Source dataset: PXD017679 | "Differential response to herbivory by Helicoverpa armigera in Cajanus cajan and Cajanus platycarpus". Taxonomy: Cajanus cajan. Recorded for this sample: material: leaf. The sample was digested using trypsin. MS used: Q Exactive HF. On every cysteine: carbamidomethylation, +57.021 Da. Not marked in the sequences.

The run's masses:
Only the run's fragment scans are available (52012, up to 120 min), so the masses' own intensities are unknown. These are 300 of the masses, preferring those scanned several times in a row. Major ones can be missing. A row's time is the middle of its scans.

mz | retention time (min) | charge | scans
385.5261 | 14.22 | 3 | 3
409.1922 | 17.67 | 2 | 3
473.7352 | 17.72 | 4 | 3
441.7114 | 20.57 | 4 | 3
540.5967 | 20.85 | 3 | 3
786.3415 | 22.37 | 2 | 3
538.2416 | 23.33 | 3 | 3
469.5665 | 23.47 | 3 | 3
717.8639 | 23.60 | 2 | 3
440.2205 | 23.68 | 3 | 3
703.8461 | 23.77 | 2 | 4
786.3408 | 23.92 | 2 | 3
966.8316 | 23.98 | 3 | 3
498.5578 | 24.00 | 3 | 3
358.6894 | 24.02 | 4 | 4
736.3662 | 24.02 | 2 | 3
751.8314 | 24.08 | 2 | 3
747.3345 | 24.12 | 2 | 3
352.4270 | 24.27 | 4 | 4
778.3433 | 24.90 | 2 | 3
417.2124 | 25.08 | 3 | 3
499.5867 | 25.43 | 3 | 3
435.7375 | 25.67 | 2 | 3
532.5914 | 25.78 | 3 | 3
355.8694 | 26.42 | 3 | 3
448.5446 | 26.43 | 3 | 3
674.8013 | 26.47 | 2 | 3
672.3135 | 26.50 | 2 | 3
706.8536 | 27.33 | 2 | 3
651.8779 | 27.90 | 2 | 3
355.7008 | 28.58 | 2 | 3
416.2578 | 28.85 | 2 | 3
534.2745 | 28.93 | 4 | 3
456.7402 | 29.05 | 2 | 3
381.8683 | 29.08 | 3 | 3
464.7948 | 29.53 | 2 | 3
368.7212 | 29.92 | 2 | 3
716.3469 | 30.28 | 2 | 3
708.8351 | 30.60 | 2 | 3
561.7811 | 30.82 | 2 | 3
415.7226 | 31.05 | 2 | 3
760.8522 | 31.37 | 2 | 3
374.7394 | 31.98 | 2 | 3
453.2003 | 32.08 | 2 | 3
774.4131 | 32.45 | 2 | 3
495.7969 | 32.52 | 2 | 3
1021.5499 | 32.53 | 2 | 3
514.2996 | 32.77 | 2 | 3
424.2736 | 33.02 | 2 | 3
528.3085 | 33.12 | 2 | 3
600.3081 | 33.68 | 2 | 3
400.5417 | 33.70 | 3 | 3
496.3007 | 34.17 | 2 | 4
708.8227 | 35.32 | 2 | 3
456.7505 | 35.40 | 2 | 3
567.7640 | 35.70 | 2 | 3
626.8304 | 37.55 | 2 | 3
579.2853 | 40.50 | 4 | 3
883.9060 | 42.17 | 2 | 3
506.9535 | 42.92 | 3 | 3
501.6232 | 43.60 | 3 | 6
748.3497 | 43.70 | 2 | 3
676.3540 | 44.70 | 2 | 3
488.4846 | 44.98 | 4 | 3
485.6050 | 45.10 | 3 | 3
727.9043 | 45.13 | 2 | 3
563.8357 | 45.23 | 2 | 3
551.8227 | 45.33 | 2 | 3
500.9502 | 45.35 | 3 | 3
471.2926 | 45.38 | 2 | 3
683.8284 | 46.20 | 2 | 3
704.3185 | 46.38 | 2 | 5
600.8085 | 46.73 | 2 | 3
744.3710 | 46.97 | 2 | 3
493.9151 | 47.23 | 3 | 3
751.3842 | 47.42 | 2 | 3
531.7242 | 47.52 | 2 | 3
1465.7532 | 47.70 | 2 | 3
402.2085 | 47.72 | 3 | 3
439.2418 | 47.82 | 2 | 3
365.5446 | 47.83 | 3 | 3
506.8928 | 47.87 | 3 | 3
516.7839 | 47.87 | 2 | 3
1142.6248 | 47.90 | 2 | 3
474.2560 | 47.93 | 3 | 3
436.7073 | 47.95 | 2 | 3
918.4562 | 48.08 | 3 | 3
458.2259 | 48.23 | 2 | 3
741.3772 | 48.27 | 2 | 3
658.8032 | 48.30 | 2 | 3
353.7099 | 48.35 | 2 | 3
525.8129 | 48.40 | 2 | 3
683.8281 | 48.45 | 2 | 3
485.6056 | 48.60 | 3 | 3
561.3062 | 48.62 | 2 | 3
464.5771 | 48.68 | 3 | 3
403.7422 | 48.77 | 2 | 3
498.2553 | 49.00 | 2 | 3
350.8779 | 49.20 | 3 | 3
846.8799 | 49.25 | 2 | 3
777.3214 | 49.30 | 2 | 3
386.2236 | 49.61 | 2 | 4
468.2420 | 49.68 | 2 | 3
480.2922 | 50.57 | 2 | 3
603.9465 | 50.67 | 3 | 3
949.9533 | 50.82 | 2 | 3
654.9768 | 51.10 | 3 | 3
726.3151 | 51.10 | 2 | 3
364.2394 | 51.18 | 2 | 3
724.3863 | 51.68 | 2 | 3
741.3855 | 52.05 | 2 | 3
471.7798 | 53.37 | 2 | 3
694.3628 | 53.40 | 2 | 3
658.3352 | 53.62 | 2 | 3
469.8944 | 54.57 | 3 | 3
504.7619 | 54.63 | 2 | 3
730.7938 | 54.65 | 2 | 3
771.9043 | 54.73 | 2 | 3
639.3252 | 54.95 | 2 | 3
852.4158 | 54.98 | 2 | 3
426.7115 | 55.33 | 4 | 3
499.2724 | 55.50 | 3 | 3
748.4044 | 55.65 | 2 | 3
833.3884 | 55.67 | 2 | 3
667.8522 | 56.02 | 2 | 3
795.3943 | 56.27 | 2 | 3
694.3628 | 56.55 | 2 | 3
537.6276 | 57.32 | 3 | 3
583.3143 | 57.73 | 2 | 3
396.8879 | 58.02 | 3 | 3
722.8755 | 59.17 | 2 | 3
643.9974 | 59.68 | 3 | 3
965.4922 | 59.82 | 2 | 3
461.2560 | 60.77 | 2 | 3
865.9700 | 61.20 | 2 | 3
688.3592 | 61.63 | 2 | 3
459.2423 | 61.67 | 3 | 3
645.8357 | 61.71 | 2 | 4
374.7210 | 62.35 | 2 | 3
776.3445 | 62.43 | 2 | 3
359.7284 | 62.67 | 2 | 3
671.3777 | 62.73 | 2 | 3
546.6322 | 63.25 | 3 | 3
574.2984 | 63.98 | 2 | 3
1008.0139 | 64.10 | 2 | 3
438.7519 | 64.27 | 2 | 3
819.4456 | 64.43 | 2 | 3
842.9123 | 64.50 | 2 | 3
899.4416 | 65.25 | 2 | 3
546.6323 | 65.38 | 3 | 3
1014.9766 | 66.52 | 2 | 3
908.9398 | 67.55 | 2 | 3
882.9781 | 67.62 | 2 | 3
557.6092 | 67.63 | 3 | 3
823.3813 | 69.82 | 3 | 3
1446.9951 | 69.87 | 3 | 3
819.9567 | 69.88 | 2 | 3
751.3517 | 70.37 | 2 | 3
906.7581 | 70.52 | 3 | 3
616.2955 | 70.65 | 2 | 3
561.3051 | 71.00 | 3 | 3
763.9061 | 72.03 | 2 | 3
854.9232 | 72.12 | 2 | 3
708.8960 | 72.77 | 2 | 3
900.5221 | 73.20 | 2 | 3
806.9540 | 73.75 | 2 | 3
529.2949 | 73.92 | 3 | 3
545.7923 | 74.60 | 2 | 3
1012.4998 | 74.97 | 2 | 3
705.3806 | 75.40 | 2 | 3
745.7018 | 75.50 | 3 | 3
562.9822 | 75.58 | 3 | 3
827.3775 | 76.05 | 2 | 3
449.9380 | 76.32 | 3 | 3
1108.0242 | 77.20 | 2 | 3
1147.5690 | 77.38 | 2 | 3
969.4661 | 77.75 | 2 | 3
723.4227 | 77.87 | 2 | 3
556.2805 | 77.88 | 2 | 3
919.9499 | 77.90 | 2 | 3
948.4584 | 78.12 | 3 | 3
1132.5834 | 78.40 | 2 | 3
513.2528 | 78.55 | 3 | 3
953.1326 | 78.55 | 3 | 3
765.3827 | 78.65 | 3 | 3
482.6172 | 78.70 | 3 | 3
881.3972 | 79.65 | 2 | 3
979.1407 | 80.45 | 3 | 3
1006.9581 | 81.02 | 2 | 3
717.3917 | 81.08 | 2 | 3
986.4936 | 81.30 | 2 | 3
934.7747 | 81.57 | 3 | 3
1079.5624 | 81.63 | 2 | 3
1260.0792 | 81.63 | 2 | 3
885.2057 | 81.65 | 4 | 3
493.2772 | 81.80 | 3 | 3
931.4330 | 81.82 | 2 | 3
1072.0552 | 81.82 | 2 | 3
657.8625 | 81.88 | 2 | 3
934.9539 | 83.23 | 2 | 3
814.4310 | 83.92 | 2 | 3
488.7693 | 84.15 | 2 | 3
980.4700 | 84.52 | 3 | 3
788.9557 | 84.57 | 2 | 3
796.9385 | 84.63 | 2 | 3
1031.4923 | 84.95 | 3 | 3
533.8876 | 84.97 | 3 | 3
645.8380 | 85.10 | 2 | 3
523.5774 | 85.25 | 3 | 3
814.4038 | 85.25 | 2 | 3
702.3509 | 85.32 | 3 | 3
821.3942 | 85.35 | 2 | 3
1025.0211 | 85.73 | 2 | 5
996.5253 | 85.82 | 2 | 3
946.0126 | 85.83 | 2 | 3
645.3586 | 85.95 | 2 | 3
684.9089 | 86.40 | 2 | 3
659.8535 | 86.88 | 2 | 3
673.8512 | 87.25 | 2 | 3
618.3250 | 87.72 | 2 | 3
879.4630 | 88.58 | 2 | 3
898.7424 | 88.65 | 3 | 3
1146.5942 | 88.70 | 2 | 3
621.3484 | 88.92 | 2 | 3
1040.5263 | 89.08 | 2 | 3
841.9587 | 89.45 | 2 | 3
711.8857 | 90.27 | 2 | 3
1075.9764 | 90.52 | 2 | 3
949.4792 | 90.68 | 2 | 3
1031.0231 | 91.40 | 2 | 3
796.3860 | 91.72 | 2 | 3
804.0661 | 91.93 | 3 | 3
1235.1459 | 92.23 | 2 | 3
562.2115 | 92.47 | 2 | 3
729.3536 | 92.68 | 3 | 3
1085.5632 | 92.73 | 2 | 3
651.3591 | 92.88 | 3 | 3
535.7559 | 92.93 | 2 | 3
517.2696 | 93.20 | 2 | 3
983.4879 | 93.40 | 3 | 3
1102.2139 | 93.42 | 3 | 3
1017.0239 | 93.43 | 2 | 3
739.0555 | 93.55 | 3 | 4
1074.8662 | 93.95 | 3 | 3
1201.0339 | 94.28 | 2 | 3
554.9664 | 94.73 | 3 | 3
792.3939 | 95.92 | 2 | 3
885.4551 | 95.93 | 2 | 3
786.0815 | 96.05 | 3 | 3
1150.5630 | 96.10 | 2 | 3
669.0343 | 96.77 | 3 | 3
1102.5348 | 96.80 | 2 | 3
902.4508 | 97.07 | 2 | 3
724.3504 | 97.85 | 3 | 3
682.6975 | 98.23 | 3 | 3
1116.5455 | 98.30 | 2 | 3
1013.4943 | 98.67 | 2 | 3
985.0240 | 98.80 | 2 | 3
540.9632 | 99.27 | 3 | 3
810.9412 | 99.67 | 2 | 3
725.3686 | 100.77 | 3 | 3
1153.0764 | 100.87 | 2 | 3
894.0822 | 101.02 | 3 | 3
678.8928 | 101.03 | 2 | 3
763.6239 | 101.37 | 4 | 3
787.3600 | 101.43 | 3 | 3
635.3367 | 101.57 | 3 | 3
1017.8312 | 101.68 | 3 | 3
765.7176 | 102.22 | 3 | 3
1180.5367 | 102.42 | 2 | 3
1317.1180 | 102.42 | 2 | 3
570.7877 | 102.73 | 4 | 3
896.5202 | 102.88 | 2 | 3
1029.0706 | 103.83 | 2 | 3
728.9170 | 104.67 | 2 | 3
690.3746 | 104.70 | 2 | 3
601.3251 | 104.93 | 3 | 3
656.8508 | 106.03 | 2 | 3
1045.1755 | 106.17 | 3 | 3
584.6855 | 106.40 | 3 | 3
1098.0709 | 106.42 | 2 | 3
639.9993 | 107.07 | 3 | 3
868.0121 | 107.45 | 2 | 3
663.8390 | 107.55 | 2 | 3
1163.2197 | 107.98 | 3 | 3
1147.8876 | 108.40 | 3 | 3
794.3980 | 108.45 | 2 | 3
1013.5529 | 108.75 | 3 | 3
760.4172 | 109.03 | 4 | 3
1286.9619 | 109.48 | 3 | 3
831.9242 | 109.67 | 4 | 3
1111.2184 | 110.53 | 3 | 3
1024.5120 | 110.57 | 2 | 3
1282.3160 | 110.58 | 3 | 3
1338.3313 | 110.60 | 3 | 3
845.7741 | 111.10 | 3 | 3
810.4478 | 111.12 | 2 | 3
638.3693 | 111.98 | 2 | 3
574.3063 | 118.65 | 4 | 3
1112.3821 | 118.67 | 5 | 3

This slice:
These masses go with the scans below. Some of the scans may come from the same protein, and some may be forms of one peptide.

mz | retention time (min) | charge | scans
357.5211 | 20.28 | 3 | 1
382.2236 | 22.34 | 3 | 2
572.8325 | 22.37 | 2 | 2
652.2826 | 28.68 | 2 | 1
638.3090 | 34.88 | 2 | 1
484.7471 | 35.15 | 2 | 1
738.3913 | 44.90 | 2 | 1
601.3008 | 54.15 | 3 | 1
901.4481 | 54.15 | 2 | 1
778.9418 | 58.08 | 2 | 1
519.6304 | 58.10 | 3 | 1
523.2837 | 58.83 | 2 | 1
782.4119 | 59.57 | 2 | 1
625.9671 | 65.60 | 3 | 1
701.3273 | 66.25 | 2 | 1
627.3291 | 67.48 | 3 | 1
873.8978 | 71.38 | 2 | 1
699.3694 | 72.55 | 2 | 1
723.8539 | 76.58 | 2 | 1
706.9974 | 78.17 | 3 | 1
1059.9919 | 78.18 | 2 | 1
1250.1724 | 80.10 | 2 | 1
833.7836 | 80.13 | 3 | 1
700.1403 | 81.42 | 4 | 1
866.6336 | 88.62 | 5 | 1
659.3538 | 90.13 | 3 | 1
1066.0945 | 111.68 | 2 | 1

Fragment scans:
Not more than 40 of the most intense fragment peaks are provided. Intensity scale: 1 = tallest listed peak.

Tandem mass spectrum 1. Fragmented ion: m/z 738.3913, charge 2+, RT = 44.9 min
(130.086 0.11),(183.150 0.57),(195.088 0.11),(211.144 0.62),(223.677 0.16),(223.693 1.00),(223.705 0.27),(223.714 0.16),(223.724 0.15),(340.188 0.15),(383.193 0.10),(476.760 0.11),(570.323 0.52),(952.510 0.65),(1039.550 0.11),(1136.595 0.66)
Proposed peptide: PIEPSPGVEPSPAAK [90%]
Identified fragments: y6 (570.323) | y10 (952.510) | y10^2 (476.760) | y11 +S (1039.550) | y12 +P (1136.595) | b2 +PI (211.144) | b3 +E (340.188) | y1-NH3 (130.086) | a2 (183.150) | internal PGVE (383.193)

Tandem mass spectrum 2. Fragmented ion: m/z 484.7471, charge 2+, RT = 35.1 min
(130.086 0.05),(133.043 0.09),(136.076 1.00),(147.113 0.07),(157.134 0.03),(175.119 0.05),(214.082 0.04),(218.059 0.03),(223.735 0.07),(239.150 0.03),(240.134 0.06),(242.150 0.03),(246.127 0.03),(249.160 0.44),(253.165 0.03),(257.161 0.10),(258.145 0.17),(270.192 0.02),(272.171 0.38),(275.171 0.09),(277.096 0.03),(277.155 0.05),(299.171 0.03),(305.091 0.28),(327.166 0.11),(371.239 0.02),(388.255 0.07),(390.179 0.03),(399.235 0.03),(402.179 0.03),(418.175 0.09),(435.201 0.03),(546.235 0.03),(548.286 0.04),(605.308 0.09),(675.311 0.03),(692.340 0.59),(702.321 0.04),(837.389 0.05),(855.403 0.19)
Proposed peptide: LYSGCLQK [99%]
Identified fragments: y1 +K (147.113) | y2 +Q (275.171) | y3 +L (388.255) | y4 +C (548.286) | y5 +G (605.308) | y6 +S (692.340) | y7 +Y (855.403) | b2 +LY (277.155) | y1-NH3 (130.086) | y2-H2O (257.161) | y2-NH3 (258.145) | y6-NH3 (675.311) | y7-H2O (837.389) | a2 (249.160) | internal GC (218.059) | internal LQ (242.150) | internal SGC (305.091) | internal CLQ (402.179) | internal SGCL (418.175) | immonium C(cam) (133.043) | immonium Y (136.076)

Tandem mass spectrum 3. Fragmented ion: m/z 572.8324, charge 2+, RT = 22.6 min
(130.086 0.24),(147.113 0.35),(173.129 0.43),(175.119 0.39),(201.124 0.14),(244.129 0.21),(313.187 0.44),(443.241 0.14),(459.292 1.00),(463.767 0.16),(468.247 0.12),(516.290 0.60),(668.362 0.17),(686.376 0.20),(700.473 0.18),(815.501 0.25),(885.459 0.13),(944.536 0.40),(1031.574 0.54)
Proposed peptide: LSEDKLPSKK [50%]; ISEDKLPSKK [50%]
The I/L forms fit the peaks equally well.
Identified fragments, assuming the first: y1 +K (147.113) | y4 +PSK (459.292) | y6 +KL (700.473) | y7 +D (815.501) | y8 +E (944.536) | y9 +S (1031.574) | y9^2 (516.290) | b2 +LS (201.124) | b6 (686.376) | y1-NH3 (130.086) | y8-H2O^2 (463.767) | b6-H2O (668.362) | a2 (173.129) | internal DK (244.129) | internal PSK (313.187)

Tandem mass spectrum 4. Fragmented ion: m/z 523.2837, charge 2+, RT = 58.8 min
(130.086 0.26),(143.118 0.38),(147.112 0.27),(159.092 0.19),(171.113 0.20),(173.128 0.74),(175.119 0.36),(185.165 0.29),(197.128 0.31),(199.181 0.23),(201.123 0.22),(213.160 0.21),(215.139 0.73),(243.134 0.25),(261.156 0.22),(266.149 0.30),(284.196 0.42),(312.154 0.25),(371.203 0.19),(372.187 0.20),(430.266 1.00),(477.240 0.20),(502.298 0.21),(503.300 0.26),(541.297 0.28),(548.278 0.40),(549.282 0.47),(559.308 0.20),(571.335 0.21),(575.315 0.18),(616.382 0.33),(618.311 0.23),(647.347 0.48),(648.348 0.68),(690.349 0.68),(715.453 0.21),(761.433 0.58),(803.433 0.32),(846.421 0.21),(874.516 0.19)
Proposed peptide: ELIMEPSVK [99%]
Identified fragments: y1 +K (147.112) | y4 +PSV (430.266) | y5 +E (559.308) | y6 +M (690.349) | y7 +I (803.433) | b2 +EL (243.134) | y1-NH3 (130.086) | y5-H2O (541.297) | a2 (215.139)

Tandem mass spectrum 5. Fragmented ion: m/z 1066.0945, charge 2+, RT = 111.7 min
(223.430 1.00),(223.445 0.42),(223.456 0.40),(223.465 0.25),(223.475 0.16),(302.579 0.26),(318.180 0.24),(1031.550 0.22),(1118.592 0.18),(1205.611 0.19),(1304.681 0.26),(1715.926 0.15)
Proposed peptide: LGFVPTIVVSSPQAAEQFLK [90%]
Identified fragments: y9 (1031.550) | y11 +SS (1205.611) | y12 +V (1304.681) | b3 +LGF (318.180)

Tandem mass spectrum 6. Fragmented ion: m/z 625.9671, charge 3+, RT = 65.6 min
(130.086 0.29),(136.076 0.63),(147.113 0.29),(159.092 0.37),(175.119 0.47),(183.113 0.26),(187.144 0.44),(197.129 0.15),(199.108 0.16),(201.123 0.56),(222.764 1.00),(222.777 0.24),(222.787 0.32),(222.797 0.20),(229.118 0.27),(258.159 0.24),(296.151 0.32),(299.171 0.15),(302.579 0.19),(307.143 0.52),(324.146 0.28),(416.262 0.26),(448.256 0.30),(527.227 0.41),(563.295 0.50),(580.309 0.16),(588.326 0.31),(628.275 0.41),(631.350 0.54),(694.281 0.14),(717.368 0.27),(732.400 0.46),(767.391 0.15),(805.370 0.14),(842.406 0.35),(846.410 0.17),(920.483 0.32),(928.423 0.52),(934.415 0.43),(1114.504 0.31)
Proposed peptide: KFLEDGDEVTLTGYCK at M+1 [90%]
Identified fragments: y1 +K (147.113) | y2 +C (307.143) | y4 +GY (527.227) | y5 +T (628.275) | y7 +TL (842.406) | b7 (805.370) | b8 +E (934.415) | y1-NH3 (130.086) | b2-H2O (258.159) | immonium Y (136.076)

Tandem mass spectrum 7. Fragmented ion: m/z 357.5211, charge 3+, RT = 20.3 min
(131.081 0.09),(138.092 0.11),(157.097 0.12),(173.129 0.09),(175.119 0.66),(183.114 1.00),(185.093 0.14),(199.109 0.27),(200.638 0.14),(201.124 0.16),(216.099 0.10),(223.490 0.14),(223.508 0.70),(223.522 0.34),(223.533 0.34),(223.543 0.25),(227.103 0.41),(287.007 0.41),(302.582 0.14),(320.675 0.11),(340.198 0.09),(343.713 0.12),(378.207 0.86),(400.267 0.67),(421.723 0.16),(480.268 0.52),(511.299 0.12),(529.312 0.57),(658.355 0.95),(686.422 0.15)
Proposed peptide: EVSPEEPKR [99%]
Identified fragments: y1 +R (175.119) | y3 +PK (400.267) | y3^2 (200.638) | y4 +E (529.312) | y5 +E (658.355) | y6^2 +P (378.207) | y7^2 +S (421.723) | y4-H2O (511.299) | y5-H2O^2 (320.675) | a2 (201.124) | internal SP-CO (157.097) | internal SP (185.093) | internal PE-CO (199.109) | internal PE (227.103)

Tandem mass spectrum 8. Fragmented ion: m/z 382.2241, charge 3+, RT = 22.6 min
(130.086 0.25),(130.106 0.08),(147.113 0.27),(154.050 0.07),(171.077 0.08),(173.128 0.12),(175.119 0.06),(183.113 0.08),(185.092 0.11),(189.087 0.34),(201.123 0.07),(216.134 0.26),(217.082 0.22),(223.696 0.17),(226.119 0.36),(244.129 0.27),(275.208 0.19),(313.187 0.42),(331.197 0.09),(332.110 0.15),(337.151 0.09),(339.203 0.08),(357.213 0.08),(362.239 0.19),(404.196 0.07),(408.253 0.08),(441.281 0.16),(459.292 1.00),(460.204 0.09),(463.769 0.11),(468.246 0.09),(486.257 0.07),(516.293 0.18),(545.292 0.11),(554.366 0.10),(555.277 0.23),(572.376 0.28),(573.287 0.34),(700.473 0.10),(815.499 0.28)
Proposed peptide: LSEDKLPSKK [50%]; ISEDKLPSKK [50%]
The I/L forms fit the peaks equally well.
Identified fragments, assuming the first: y1 +K (147.113) | y2 +K (275.208) | y3 +S (362.239) | y4 +P (459.292) | y5 +L (572.376) | y6 +K (700.473) | y7 +D (815.499) | y7^2 (408.253) | y9^2 +SE (516.293) | b2 +LS (201.123) | b5 +EDK (573.287) | y1-NH3 (130.086) | y4-H2O (441.281) | y5-H2O (554.366) | y8-H2O^2 (463.769) | b2-H2O (183.113) | b5-H2O (555.277) | a2 (173.128) | a5 (545.292) | internal PS (185.092) | internal SE-CO (189.087) | internal SK (216.134) | internal SE (217.082) | internal DK (244.129) | internal PSK (313.187) | internal SED (332.110) | internal DKL (357.213) | internal SEDK (460.204) | internal EDKL (486.257)

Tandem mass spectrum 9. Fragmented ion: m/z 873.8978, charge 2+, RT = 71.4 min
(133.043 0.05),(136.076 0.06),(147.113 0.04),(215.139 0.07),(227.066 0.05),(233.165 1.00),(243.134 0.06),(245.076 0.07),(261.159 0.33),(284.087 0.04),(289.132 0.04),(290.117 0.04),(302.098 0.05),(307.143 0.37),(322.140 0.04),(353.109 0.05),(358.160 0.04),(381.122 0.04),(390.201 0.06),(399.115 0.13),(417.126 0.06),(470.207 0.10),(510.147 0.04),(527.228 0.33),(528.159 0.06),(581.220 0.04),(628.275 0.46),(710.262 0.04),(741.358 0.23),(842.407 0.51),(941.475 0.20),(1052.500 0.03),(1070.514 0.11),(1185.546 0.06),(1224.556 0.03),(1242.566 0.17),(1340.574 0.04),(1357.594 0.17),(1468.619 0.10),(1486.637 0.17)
Proposed peptide: FLEDGDEVTLTGYCK [99%]
Identified fragments: y1 +K (147.113) | y2 +C (307.143) | y3 +Y (470.207) | y4 +G (527.228) | y5 +T (628.275) | y6 +L (741.358) | y7 +T (842.407) | y8 +V (941.475) | y9 +E (1070.514) | y10 +D (1185.546) | y11 +G (1242.566) | y12 +D (1357.594) | y13 +E (1486.637) | b2 +FL (261.159) | b3 +E (390.201) | y2-H2O (289.132) | y2-NH3 (290.117) | y9-H2O (1052.500) | y11-H2O (1224.556) | y12-NH3 (1340.574) | y13-H2O (1468.619) | a2 (233.165) | internal TL (215.139) | internal ED-H2O (227.066) | internal LE (243.134) | internal ED (245.076) | internal EDG-H2O (284.087) | internal EDG (302.098) | internal TGY (322.140) | internal LED (358.160) | internal GYC (381.122) | internal EDGD (417.126) | immonium C(cam) (133.043) | immonium Y (136.076)

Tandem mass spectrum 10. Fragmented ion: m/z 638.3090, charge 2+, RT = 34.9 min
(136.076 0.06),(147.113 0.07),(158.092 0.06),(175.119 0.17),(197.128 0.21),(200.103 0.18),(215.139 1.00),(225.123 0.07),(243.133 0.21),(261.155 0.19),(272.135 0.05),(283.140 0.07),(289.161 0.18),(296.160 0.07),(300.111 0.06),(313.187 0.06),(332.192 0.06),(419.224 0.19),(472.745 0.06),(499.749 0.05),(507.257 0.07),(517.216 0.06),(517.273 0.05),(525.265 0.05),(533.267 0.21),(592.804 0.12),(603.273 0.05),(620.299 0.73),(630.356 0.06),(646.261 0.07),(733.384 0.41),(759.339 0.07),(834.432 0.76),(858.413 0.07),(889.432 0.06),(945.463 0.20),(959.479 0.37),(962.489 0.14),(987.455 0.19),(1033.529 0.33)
Proposed peptide: CRAEELVEGGR [99%]
Identified fragments: y1 +R (175.119) | y3 +GG (289.161) | y5 +VE (517.273) | y6 +L (630.356) | y9 +AEE (959.479) | b4 (517.216) | b5 +E (646.261) | b6 +L (759.339) | b7 +V (858.413) | b8 +E (987.455) | y1-NH3 (158.092) | y3-NH3 (272.135) | b2-NH3 (300.111)
Looks chimeric with: EIAQTISNSANK (2+), giving y1 (147.113) | b2 (243.133) | y2 (261.155) | y3 (332.192) | y4 (419.224) | y5 (533.267) | y6 (620.299) | y7 (733.384) | y8 (834.432) | y9 (962.489) | y10 (1033.529)

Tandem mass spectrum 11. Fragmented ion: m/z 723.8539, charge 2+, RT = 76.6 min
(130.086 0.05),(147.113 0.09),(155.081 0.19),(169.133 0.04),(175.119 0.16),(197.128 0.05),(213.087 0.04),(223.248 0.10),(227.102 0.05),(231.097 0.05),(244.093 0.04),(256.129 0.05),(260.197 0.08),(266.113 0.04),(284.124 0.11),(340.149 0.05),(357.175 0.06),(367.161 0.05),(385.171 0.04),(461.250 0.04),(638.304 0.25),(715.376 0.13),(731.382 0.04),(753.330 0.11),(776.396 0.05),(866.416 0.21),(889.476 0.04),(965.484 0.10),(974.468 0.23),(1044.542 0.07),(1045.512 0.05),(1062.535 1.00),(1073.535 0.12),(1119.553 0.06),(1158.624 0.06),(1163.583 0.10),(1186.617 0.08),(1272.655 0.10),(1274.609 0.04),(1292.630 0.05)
Proposed peptide: GPETPVLDNWYR [99%]
Identified fragments: y1 +R (175.119) | y4 +NWY (638.304) | y5 +D (753.330) | y6 +L (866.416) | y7 +V (965.484) | y8 +P (1062.535) | y9 +T (1163.583) | y10 +E (1292.630) | b2 +GP (155.081) | b3 +E (284.124) | b4 +T (385.171) | y8-NH3 (1045.512) | y10-H2O (1274.609) | b3-H2O (266.113) | b4-H2O (367.161) | a3 (256.129) | a4 (357.175) | internal PV-CO (169.133) | internal PV (197.128) | internal ET-H2O (213.087) | internal PE (227.102) | internal ET (231.097)

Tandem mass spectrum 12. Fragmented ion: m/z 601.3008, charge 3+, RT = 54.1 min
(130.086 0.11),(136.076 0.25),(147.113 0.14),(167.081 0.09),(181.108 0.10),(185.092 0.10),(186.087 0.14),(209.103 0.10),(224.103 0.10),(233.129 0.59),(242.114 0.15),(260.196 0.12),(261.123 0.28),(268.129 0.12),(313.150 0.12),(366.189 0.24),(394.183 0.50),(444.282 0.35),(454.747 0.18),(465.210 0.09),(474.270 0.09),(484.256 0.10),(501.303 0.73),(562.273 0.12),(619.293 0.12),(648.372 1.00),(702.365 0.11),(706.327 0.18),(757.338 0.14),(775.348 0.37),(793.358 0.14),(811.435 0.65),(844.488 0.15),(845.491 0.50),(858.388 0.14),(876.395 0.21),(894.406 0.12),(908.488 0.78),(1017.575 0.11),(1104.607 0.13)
Proposed peptide: GQAHPAGSSTPYFGPSLK [99%]
Identified fragments: y1 +K (147.113) | y2 +L (260.196) | y4 +PS (444.282) | y5 +G (501.303) | y6 +F (648.372) | y7 +Y (811.435) | y8 +P (908.488) | y8^2 (454.747) | b2 +GQ (186.087) | b4 +AH (394.183) | b6 +PA (562.273) | b7 +G (619.293) | b8 +S (706.327) | b9 +S (793.358) | b10 +T (894.406) | y1-NH3 (130.086) | b9-H2O (775.348) | b10-H2O (876.395) | a4 (366.189) | internal PS-H2O (167.081) | internal AH-CO (181.108) | internal PS (185.092) | internal AH (209.103) | internal GPS-H2O (224.103) | internal PY-CO (233.129) | internal GPS (242.114) | internal PY (261.123) | internal PAGS (313.150) | internal PYFG (465.210) | immonium Y (136.076)

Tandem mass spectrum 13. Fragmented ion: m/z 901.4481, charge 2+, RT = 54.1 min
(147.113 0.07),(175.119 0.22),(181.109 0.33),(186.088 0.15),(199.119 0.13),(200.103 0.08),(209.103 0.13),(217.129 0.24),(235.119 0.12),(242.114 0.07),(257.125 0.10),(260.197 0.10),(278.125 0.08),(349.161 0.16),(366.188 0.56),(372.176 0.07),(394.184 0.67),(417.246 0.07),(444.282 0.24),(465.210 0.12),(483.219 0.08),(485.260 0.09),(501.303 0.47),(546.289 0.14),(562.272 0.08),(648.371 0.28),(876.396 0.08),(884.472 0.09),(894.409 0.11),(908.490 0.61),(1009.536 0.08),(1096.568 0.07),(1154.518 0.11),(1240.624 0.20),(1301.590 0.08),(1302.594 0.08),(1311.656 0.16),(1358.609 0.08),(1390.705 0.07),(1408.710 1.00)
Same neutral mass as scan 12, at another charge and at about the same time. Recurring here: that scan's b6, b10, y1, y2, y4, y5, y6 and y8.
Proposed peptide: GQAHPAGSSTPYFGPSLK [99%]
Identified fragments: y1 +K (147.113) | y2 +L (260.197) | y4 +PS (444.282) | y5 +G (501.303) | y6 +F (648.371) | y8 +PY (908.490) | y9 +T (1009.536) | y10 +S (1096.568) | y12 +GS (1240.624) | y13 +A (1311.656) | y14 +P (1408.710) | b2 +GQ (186.088) | b3 +A (257.125) | b4 +H (394.184) | b6 +PA (562.272) | b10 (894.409) | b12 +PY (1154.518) | b13 +F (1301.590) | b14 +G (1358.609) | y14-H2O (1390.705) | b10-H2O (876.396) | a4 (366.188) | internal AH-CO (181.109) | internal QA (200.103) | internal AH (209.103) | internal HP (235.119) | internal GPS (242.114) | internal PYFG (465.210) | b13 13C (1302.594)

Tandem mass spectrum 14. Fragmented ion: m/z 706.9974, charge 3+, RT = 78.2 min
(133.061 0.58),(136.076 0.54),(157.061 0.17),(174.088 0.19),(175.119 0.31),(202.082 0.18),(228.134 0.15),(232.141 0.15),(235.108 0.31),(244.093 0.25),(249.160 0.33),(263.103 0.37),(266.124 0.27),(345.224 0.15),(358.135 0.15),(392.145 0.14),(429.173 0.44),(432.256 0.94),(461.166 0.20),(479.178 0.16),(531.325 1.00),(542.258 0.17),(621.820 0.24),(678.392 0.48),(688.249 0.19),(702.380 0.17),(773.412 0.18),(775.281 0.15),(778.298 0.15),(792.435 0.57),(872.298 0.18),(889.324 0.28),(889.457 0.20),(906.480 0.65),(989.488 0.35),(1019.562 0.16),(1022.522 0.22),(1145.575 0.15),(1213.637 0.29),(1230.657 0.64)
Proposed peptide: NSDCFHQPNLNNFVSLGR [99%]
Identified fragments: y1 +R (175.119) | y2 +G (232.141) | y3 +L (345.224) | y4 +S (432.256) | y5 +V (531.325) | y6 +F (678.392) | y7 +N (792.435) | y8 +N (906.480) | y9 +L (1019.562) | y11 +PN (1230.657) | b2 +NS (202.082) | b7 (889.324) | y8-NH3 (889.457) | y11-NH3 (1213.637) | b7-NH3 (872.298) | a2 (174.088) | internal NL (228.134) | internal HQ (266.124)

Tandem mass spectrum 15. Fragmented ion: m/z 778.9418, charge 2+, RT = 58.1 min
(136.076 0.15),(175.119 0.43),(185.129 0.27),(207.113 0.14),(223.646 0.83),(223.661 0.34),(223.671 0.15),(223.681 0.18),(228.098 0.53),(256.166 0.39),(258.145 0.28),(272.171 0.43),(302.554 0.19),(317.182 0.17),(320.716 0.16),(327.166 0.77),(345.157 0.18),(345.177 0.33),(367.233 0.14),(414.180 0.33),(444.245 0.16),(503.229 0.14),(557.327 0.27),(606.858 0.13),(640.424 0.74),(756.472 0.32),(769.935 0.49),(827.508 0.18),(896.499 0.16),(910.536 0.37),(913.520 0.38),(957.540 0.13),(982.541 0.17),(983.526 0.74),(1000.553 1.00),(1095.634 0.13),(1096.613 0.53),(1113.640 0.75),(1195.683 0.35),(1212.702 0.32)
Proposed peptide: ASSVVISGTDIVRPR [99%]
Identified fragments: y1 +R (175.119) | y2 +P (272.171) | y5 +IVR (640.424) | y8 +GTD (913.520) | y9 +S (1000.553) | y10 +I (1113.640) | y11 +V (1212.702) | y11^2 (606.858) | b4 (345.177) | b5 +V (444.245) | b6 +I (557.327) | y8-NH3 (896.499) | y9-H2O (982.541) | y9-NH3 (983.526) | y10-H2O (1095.634) | y10-NH3 (1096.613) | y11-NH3 (1195.683) | b3-H2O (228.098) | b4-H2O (327.166) | a4 (317.182) | precursor-H2O^2 (769.935) | internal ISG (258.145)

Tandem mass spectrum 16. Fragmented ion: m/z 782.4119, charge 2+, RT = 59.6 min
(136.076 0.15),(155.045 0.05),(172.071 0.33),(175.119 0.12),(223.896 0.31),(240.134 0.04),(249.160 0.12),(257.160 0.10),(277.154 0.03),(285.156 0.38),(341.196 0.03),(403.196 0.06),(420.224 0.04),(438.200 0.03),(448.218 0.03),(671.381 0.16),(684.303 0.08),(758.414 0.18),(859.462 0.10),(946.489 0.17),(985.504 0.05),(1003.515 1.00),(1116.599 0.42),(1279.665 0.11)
Proposed peptide: GNIYIGSTSPSNVVR [99%]
Identified fragments: y1 +R (175.119) | y6 (671.381) | y7 +S (758.414) | y8 +T (859.462) | y9 +S (946.489) | y10 +G (1003.515) | y11 +I (1116.599) | y12 +Y (1279.665) | b2 +GN (172.071) | b3 +I (285.156) | b4 +Y (448.218) | y10-H2O (985.504) | b2-NH3 (155.045) | a3 (257.160) | a4 (420.224) | internal IY-CO (249.160) | internal IY (277.154) | immonium Y (136.076)

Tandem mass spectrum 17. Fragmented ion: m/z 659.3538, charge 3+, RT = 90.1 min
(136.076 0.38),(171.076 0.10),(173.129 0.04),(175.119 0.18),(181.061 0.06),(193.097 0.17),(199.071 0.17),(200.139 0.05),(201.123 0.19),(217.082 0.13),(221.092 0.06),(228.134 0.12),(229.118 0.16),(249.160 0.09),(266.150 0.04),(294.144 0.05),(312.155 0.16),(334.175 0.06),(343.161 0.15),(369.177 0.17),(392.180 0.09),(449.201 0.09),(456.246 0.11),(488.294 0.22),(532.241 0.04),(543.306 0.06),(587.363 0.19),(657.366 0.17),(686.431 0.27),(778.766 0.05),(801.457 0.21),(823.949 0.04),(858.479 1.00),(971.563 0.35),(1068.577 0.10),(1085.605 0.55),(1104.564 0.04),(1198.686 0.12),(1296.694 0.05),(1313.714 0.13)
Proposed peptide: ESLGYIDINLGDVVANKR [99%]
Identified fragments: y1 +R (175.119) | y4 +ANK (488.294) | y5 +V (587.363) | y6 +V (686.431) | y7 +D (801.457) | y8 +G (858.479) | y9 +L (971.563) | y10 +N (1085.605) | y10^2 (543.306) | y11 +I (1198.686) | y12 +D (1313.714) | y12^2 (657.366) | y15^2 +GYI (823.949) | b2 +ES (217.082) | y10-NH3 (1068.577) | y12-NH3 (1296.694) | b2-H2O (199.071) | b3-H2O (312.155) | b4-H2O (369.177) | b5-H2O (532.241) | internal SL-CO (173.129) | internal GY-CO (193.097) | internal IN-CO (200.139) | internal SL (201.123) | internal GY (221.092) | internal IN (228.134) | internal ID (229.118) | internal LGY (334.175) | internal DIN (343.161) | internal YID (392.180) | internal GYID (449.201) | internal IDIN (456.246) | immonium Y (136.076)

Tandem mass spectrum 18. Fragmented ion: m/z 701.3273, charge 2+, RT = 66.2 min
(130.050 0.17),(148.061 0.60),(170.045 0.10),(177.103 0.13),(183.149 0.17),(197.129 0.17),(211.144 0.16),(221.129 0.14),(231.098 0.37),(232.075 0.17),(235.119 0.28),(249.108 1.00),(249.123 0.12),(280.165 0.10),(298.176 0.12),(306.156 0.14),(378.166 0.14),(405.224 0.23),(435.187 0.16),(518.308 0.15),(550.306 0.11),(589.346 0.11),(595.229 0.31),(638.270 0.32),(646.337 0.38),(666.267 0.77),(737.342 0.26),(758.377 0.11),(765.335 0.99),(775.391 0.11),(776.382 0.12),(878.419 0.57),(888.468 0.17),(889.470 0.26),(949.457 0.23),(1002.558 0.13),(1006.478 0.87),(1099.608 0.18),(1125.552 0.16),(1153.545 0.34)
Proposed peptide: ACEPHAVIAGFTE [99%]
Identified fragments: y1 +E (148.061) | y2 +T (249.108) | b2 +AC (232.075) | b5 +EPH (595.229) | b6 +A (666.267) | b7 +V (765.335) | b8 +I (878.419) | b9 +A (949.457) | b10 +G (1006.478) | b11 +F (1153.545) | y1-H2O (130.050) | y2-H2O (231.098) | y3-H2O (378.166) | y4-H2O (435.187) | a6 (638.270) | a7 (737.342) | a11 (1125.552) | internal FT-CO (221.129) | internal PH (235.119) | internal FT (249.123) | internal PHA (306.156) | internal PHAV (405.224) | internal PHAVI (518.308) | internal PHAVIA (589.346)

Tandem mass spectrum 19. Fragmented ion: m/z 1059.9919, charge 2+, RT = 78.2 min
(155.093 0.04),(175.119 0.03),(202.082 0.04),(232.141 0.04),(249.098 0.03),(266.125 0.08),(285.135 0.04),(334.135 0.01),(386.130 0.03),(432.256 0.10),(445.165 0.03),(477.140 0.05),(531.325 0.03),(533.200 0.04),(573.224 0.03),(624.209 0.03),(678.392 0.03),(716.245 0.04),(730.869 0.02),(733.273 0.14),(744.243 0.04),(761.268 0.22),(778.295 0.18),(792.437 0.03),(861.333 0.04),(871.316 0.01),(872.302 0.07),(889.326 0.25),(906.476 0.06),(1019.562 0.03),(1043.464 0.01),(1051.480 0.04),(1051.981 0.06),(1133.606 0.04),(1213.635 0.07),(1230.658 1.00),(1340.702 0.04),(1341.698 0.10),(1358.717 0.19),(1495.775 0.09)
The same neutral mass as scan 14, in a different charge state and at about the same time. Shared peaks include scan 14's y2, y4, y5, y6, y7, y8, y9 and y11.
Proposed peptide: NSDCFHQPNLNNFVSLGR [99%]
Identified fragments: y1 +R (175.119) | y2 +G (232.141) | y4 +SL (432.256) | y5 +V (531.325) | y6 +F (678.392) | y7 +N (792.437) | y8 +N (906.476) | y9 +L (1019.562) | y10 +N (1133.606) | y11 +P (1230.658) | y12 +Q (1358.717) | y13 +H (1495.775) | b2 +NS (202.082) | b4 +DC (477.140) | b5 +F (624.209) | b6 +H (761.268) | b7 +Q (889.326) | y11-NH3 (1213.635) | y12-H2O (1340.702) | y12-NH3 (1341.698) | b6-NH3 (744.243) | b7-H2O (871.316) | b7-NH3 (872.302) | a6 (733.273) | a7 (861.333) | precursor-NH3^2 (1051.480) | internal HQ (266.125) | internal FH (285.135) | internal CFH (445.165) | internal CFHQ (573.224) | precursor-NH3^2 13C (1051.981)

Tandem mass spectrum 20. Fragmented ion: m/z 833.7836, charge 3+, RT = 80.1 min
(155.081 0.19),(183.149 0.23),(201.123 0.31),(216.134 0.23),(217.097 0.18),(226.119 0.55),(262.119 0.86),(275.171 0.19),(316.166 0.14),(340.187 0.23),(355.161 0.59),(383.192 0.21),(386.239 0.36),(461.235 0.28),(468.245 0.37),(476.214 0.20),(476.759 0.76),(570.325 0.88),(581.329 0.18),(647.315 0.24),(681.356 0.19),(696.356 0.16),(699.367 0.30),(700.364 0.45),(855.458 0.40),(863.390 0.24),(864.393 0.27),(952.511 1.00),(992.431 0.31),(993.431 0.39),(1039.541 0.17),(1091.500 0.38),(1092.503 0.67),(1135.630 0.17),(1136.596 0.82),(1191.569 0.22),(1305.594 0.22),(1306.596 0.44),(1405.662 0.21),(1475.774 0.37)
Against scan 1, this peptide measures about 1023.56 Da heavier. Shared peaks include scan 1's y6, y10, y10^2, y11 and y12.
Proposed peptide: DLPQELLSKPIEPSPGVEPSPAAK [90%]
Identified fragments: y4 (386.239) | y6 +PS (570.325) | y7 +E (699.367) | y9 +GV (855.458) | y10 +P (952.511) | y10^2 (476.759) | y11 +S (1039.541) | y12 +P (1136.596) | y15 +PIE (1475.774) | b6 (696.356) | y7-H2O (681.356) | y10-NH3^2 (468.245) | a2 (201.123) | internal PG (155.081) | internal SK (216.134) | internal PQ (226.119) | internal PIE (340.187) | internal PQE (355.161) | internal PGVE (383.192) | internal PQELL (581.329)

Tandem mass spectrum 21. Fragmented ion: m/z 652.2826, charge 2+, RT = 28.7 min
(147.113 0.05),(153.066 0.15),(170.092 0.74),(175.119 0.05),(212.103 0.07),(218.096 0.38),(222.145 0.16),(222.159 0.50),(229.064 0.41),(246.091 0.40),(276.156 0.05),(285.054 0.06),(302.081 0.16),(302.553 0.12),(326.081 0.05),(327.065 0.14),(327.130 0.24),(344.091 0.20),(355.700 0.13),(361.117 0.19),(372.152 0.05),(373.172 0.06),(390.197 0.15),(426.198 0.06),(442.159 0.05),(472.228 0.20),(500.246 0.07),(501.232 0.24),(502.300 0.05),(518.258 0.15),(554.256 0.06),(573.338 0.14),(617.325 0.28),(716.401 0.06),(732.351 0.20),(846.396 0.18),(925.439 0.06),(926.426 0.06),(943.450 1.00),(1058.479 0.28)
Proposed peptide: NMDPNDVQNEK [99%]
Identified fragments: y1 +K (147.113) | y2 +E (276.156) | y3 +N (390.197) | y4 +Q (518.258) | y5 +V (617.325) | y6 +D (732.351) | y7 +N (846.396) | y8 +P (943.450) | y8^2 (472.228) | y9 +D (1058.479) | b2 +NM (246.091) | b3 +D (361.117) | y3-NH3 (373.172) | y4-H2O (500.246) | y4-NH3 (501.232) | y8-H2O (925.439) | y8-NH3 (926.426) | b2-NH3 (229.064) | b3-NH3 (344.091) | a2 (218.096) | internal PN (212.103) | internal DPN (327.130) | internal QNE (372.152) | internal PNDV (426.198) | internal DPND (442.159) | internal PNDVQ (554.256)

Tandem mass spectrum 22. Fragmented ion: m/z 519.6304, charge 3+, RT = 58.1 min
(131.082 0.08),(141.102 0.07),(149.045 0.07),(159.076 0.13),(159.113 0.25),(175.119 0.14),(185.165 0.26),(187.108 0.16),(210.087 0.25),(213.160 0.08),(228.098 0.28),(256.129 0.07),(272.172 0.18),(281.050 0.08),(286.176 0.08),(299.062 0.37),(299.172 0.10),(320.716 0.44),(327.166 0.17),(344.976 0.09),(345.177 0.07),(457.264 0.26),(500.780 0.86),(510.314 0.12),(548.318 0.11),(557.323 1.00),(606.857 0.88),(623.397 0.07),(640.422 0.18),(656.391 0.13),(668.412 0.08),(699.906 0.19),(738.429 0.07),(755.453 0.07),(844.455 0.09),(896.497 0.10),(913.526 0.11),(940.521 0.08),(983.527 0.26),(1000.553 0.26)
Same neutral mass as scan 15, in a different charge state and at about the same time. Shared peaks include scan 15's b4, y1, y2, y5, y8, y9 and y11^2.
Proposed peptide: ASSVVISGTDIVRPR [99%]
Identified fragments: y1 +R (175.119) | y2 +P (272.172) | y5 +IVR (640.422) | y5^2 (320.716) | y6 +D (755.453) | y8 +GT (913.526) | y8^2 (457.264) | y9 +S (1000.553) | y9^2 (500.780) | y11^2 +VI (606.857) | y12^2 +V (656.391) | y13^2 +S (699.906) | b2 +AS (159.076) | b4 +SV (345.177) | y4-NH3 (510.314) | y5-NH3 (623.397) | y6-NH3 (738.429) | y8-NH3 (896.497) | y9-NH3 (983.527) | y10-H2O^2 (548.318) | b3-H2O (228.098) | b4-H2O (327.166) | a2 (131.082) | internal SV-CO (159.113) | internal VI-CO (185.165) | internal SV (187.108) | internal VI (213.160) | internal SVV (286.176)

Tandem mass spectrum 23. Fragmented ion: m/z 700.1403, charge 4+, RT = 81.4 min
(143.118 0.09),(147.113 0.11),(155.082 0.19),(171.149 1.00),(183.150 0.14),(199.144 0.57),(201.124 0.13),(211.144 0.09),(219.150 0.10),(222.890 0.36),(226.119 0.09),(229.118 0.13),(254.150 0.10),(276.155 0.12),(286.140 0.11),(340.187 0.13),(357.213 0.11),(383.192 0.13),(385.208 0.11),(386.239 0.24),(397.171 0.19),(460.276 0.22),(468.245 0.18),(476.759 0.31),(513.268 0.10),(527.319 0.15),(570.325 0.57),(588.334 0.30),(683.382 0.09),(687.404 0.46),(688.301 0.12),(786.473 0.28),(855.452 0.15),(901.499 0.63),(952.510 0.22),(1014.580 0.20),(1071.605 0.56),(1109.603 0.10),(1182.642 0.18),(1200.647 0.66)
Relative to scan 20, this peptide measures about 298.20 Da heavier. The peaks in common include that scan's y4, y6, y9, y10 and y10^2.
Proposed peptide: GIKDLPQELLSKPIEPSPGVEPSPAAK [60%]
Identified fragments: y1 +K (147.113) | y4 +PAA (386.239) | y6 +PS (570.325) | y9 +GVE (855.452) | y10 +P (952.510) | y10^2 (476.759) | b5 (527.319) | y2-NH3 (201.124) | y10-NH3^2 (468.245) | a2 (143.118) | internal PGV (254.150) | internal GVE (286.140) | internal PIE (340.187) | internal IKD (357.213) | internal PGVE (383.192)

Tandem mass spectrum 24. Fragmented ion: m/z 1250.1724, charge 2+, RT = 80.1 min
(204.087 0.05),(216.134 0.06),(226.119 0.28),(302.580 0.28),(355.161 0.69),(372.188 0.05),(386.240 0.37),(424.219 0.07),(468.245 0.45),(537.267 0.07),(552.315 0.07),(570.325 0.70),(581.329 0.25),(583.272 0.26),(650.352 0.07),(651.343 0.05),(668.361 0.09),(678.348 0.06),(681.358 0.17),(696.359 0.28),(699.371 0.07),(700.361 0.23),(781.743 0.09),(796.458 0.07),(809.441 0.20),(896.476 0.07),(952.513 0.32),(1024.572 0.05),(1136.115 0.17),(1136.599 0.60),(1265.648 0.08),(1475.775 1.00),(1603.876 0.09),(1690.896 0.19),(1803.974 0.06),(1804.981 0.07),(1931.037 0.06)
The same neutral mass as scan 20, in a different charge state and at about the same time. Recurring here: scan 20's b6, y4, y6, y7, y10, y12 and y15.
Proposed peptide: DLPQELLSKPIEPSPGVEPSPAAK [99%]
Identified fragments: y4 (386.240) | y6 +PS (570.325) | y7 +E (699.371) | y10 +PGV (952.513) | y12 +PS (1136.599) | y13 +E (1265.648) | y15 +PI (1475.775) | y16 +K (1603.876) | y17 +S (1690.896) | y18 +L (1803.974) | y22^2 (1136.115) | b5 (583.272) | b6 +L (696.359) | b7 +L (809.441) | b8 +S (896.476) | b9 +K (1024.572) | y6-H2O (552.315) | y7-H2O (681.358) | b6-H2O (678.348) | a6 (668.361) | internal SK (216.134) | internal PQ (226.119) | internal PQE (355.161) | internal PSPAA (424.219) | internal LPQE (468.245) | internal PQELL (581.329) | y18 13C (1804.981)

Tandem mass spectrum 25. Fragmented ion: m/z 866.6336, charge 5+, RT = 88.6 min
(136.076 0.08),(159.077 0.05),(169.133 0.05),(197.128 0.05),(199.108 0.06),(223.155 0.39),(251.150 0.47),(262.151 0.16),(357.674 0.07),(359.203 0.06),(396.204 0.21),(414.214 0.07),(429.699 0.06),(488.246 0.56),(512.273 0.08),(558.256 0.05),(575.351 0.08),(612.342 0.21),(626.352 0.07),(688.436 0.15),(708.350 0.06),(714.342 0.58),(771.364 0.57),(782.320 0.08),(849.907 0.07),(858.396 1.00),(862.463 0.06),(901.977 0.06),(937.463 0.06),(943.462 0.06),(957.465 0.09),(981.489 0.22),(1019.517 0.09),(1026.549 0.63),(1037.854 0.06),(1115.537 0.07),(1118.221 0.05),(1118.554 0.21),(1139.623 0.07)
Proposed peptide: HLYWTLTQQLAHHTIN(+0.98)GCNLRPGDILGTGTVSGPEPESR at M+2 [65%]; HLYWTLTQQLAHHTINGCN(+0.98)LRPGDILGTGTVSGPEPESR at M+2 [15%]
Identified fragments, assuming the first: y2 +SR (262.151) | y4 +PE (488.246) | y6 +PE (714.342) | y6^2 (357.674) | y7 +G (771.364) | y8 +S (858.396) | y8^2 (429.699) | y9 +V (957.465) | y11 +GT (1115.537) | b2 +HL (251.150) | b3 +Y (414.214) | b24^3 (943.462) | b27^3 +ILG (1037.854) | b3-H2O (396.204) | a2 (223.155) | internal GT (159.077) | immonium Y (136.076)

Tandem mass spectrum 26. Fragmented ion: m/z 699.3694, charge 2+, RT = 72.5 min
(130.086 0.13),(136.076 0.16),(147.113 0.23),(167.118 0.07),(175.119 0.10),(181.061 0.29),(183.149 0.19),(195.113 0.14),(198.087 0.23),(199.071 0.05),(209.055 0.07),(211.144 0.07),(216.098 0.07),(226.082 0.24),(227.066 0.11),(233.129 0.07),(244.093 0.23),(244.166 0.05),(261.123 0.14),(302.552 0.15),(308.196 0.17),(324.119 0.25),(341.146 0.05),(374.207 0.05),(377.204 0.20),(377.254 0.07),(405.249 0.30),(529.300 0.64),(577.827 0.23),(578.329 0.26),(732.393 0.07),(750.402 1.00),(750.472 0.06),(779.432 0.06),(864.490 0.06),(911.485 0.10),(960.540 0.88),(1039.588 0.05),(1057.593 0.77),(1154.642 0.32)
Proposed peptide: QDPPPLPYLTEK [99%]
Identified fragments: y1 +K (147.113) | y3 +TE (377.204) | y6 +PYL (750.402) | y8 +PL (960.540) | y9 +P (1057.593) | y9^2 (529.300) | y10 +P (1154.642) | y10^2 (577.827) | b2 +QD (244.093) | b3 +P (341.146) | y1-NH3 (130.086) | y6-H2O (732.393) | y9-H2O (1039.588) | b2-H2O (226.082) | b2-NH3 (227.066) | b3-NH3 (324.119) | a2 (216.098) | internal PP-CO (167.118) | internal PL-CO (183.149) | internal PP (195.113) | internal PL (211.144) | internal PY-CO (233.129) | internal PY (261.123) | internal PPL (308.196) | internal LPY (374.207) | internal PPPL (405.249) | immonium Y (136.076) | y10^2 13C (578.329)

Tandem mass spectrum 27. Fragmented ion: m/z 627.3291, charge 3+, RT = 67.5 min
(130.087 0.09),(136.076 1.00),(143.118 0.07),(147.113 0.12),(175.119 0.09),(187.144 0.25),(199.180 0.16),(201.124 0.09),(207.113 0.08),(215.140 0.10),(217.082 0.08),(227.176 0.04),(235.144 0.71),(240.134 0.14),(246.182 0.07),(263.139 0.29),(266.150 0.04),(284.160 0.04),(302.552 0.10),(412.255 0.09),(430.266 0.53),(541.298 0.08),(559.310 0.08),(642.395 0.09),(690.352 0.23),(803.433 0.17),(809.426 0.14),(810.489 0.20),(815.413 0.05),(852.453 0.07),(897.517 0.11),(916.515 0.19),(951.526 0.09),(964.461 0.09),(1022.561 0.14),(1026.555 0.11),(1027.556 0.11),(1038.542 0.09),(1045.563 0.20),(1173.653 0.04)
Compared with scan 4, the neutral mass is about 834.41 Da heavier. Shared peaks include that scan's y1, y4, y5, y6 and y7.
Proposed peptide: VYVTDEKELIMEPSVK [99%]
Identified fragments: y1 +K (147.113) | y2 +V (246.182) | y4 +PS (430.266) | y5 +E (559.310) | y6 +M (690.352) | y7 +I (803.433) | y8 +L (916.515) | y9 +E (1045.563) | y10 +K (1173.653) | y14^2 (809.426) | b2 +VY (263.139) | b8 (964.461) | y1-NH3 (130.087) | y4-H2O (412.255) | y5-H2O (541.298) | y9-H2O (1027.556) | a2 (235.144) | internal LI-CO (199.180) | internal VT (201.124) | internal TD (217.082) | internal LI (227.176) | internal PSV-H2O (266.150) | internal PSV (284.160) | immonium Y (136.076)

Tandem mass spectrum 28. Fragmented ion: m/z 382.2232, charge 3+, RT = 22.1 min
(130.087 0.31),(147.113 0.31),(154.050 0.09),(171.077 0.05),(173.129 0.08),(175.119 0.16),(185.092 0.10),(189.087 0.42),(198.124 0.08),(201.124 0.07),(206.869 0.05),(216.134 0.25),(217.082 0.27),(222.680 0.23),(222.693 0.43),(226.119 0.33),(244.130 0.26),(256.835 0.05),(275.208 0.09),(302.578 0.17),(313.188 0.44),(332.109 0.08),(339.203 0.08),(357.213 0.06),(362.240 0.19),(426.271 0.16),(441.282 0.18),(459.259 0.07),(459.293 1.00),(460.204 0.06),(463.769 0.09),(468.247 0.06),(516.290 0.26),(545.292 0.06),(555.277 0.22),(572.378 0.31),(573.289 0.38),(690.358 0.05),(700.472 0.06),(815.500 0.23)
Proposed peptide: LSEDKLPSKK [50%]; ISEDKLPSKK [50%]
The I/L forms fit the peaks equally well.
Identified fragments, assuming the first: y1 +K (147.113) | y2 +K (275.208) | y3 +S (362.240) | y4 +P (459.293) | y5 +L (572.378) | y6 +K (700.472) | y7 +D (815.500) | y9^2 +SE (516.290) | b2 +LS (201.124) | b5 +EDK (573.289) | y1-NH3 (130.087) | y4-H2O (441.282) | y8-H2O^2 (463.769) | b5-H2O (555.277) | a2 (173.129) | a5 (545.292) | internal PS (185.092) | internal SE-CO (189.087) | internal SK-H2O (198.124) | internal SK (216.134) | internal SE (217.082) | internal DK (244.130) | internal PSK (313.188) | internal SED (332.109) | internal DKL (357.213) | internal KLPS (426.271) | internal SEDK (460.204)

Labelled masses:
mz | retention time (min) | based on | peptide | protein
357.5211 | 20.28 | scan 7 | EVSPEEPKR | Extended synaptotagmin-2-B (A0A151TMN0)
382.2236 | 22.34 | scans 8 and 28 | LSEDKLPSKK (I or L uncertain) | Extended synaptotagmin-2-B (A0A151TMN0)
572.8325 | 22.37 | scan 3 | LSEDKLPSKK (I or L uncertain) | Extended synaptotagmin-2-B (A0A151TMN0)
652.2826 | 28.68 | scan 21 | NMDPNDVQNEK | Extended synaptotagmin-2-B (A0A151TMN0)
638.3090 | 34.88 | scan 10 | CRAEELVEGGR | Jasmonate O-methyltransferase (A0A151SDR5)
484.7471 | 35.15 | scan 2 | LYSGCLQK | allene-oxide cyclase (A0A151R5N4)
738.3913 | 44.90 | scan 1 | PIEPSPGVEPSPAAK | allene-oxide cyclase (A0A151R5N4)
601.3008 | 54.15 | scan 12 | GQAHPAGSSTPYFGPSLK | Fumarylacetoacetase (A0A151T6L1)
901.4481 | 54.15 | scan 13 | GQAHPAGSSTPYFGPSLK | Fumarylacetoacetase (A0A151T6L1)
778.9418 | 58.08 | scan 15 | ASSVVISGTDIVRPR | Fumarylacetoacetase (A0A151T6L1)
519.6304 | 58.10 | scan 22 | ASSVVISGTDIVRPR | Fumarylacetoacetase (A0A151T6L1)
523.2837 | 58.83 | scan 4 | ELIMEPSVK | Extended synaptotagmin-2-B (A0A151TMN0)
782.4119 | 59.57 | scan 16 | GNIYIGSTSPSNVVR | Jasmonate O-methyltransferase (A0A151SDR5)
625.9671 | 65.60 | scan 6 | KFLEDGDEVTLTGYCK at M+1 | Fumarylacetoacetase (A0A151T6L1)
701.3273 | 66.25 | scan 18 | ACEPHAVIAGFTE | allene-oxide cyclase (A0A151R5N4)
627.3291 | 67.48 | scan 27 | VYVTDEKELIMEPSVK | Extended synaptotagmin-2-B (A0A151TMN0)
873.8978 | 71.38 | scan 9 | FLEDGDEVTLTGYCK | Fumarylacetoacetase (A0A151T6L1)
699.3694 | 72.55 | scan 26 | QDPPPLPYLTEK | Fumarylacetoacetase (A0A151T6L1)
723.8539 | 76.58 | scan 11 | GPETPVLDNWYR | Fumarylacetoacetase (A0A151T6L1)
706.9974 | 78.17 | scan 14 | NSDCFHQPNLNNFVSLGR | Fumarylacetoacetase (A0A151T6L1)
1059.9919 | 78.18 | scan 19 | NSDCFHQPNLNNFVSLGR | Fumarylacetoacetase (A0A151T6L1)
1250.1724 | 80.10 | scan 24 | DLPQELLSKPIEPSPGVEPSPAAK | allene-oxide cyclase (A0A151R5N4)
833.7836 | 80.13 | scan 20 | DLPQELLSKPIEPSPGVEPSPAAK | allene-oxide cyclase (A0A151R5N4)
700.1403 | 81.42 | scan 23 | GIKDLPQELLSKPIEPSPGVEPSPAAK (uncertain) | allene-oxide cyclase (A0A151R5N4), if the peptide is right
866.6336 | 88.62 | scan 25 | HLYWTLTQQLAHHTIN(+0.98)GCNLRPGDILGTGTVSGPEPESR at M+2 (uncertain) | Fumarylacetoacetase (A0A151T6L1), if the peptide is right
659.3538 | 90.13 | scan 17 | ESLGYIDINLGDVVANKR | Extended synaptotagmin-2-B (A0A151TMN0)
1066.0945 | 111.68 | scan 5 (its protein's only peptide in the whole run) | LGFVPTIVVSSPQAAEQFLK | Cytochrome P450 750A1 family (A0A151RRQ8) (rests on one peptide)

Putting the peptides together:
- Scans 1, 2, 18, 20 and 24: 4 peptides of allene-oxide cyclase (KK1_040921, A0A151R5N4). These scans cover residues 117-124 and 213-249 of its 249 residues. Scan 23 may belong here too.
- Scans 3, 4, 7, 8, 17, 21, 27 and 28: 6 peptides of Extended synaptotagmin-2-B (KK1_021945, A0A151TMN0). These scans cover residues 132-147, 289-298, 351-359, 367-377 and 496-513 of its 539 residues.
- Scans 6, 9, 11, 12, 13, 14, 15, 19, 22 and 26: 7 peptides of Fumarylacetoacetase (KK1_017234, A0A151T6L1). These scans cover residues 63-80, 148-159, 168-200, 284-295 and 386-401 of its 421 residues. Scan 25 may belong here too.
- Scans 10 and 16: 2 peptides of Jasmonate O-methyltransferase (KK1_025257, A0A151SDR5). These scans cover residues 170-184 and 200-210 of its 374 residues.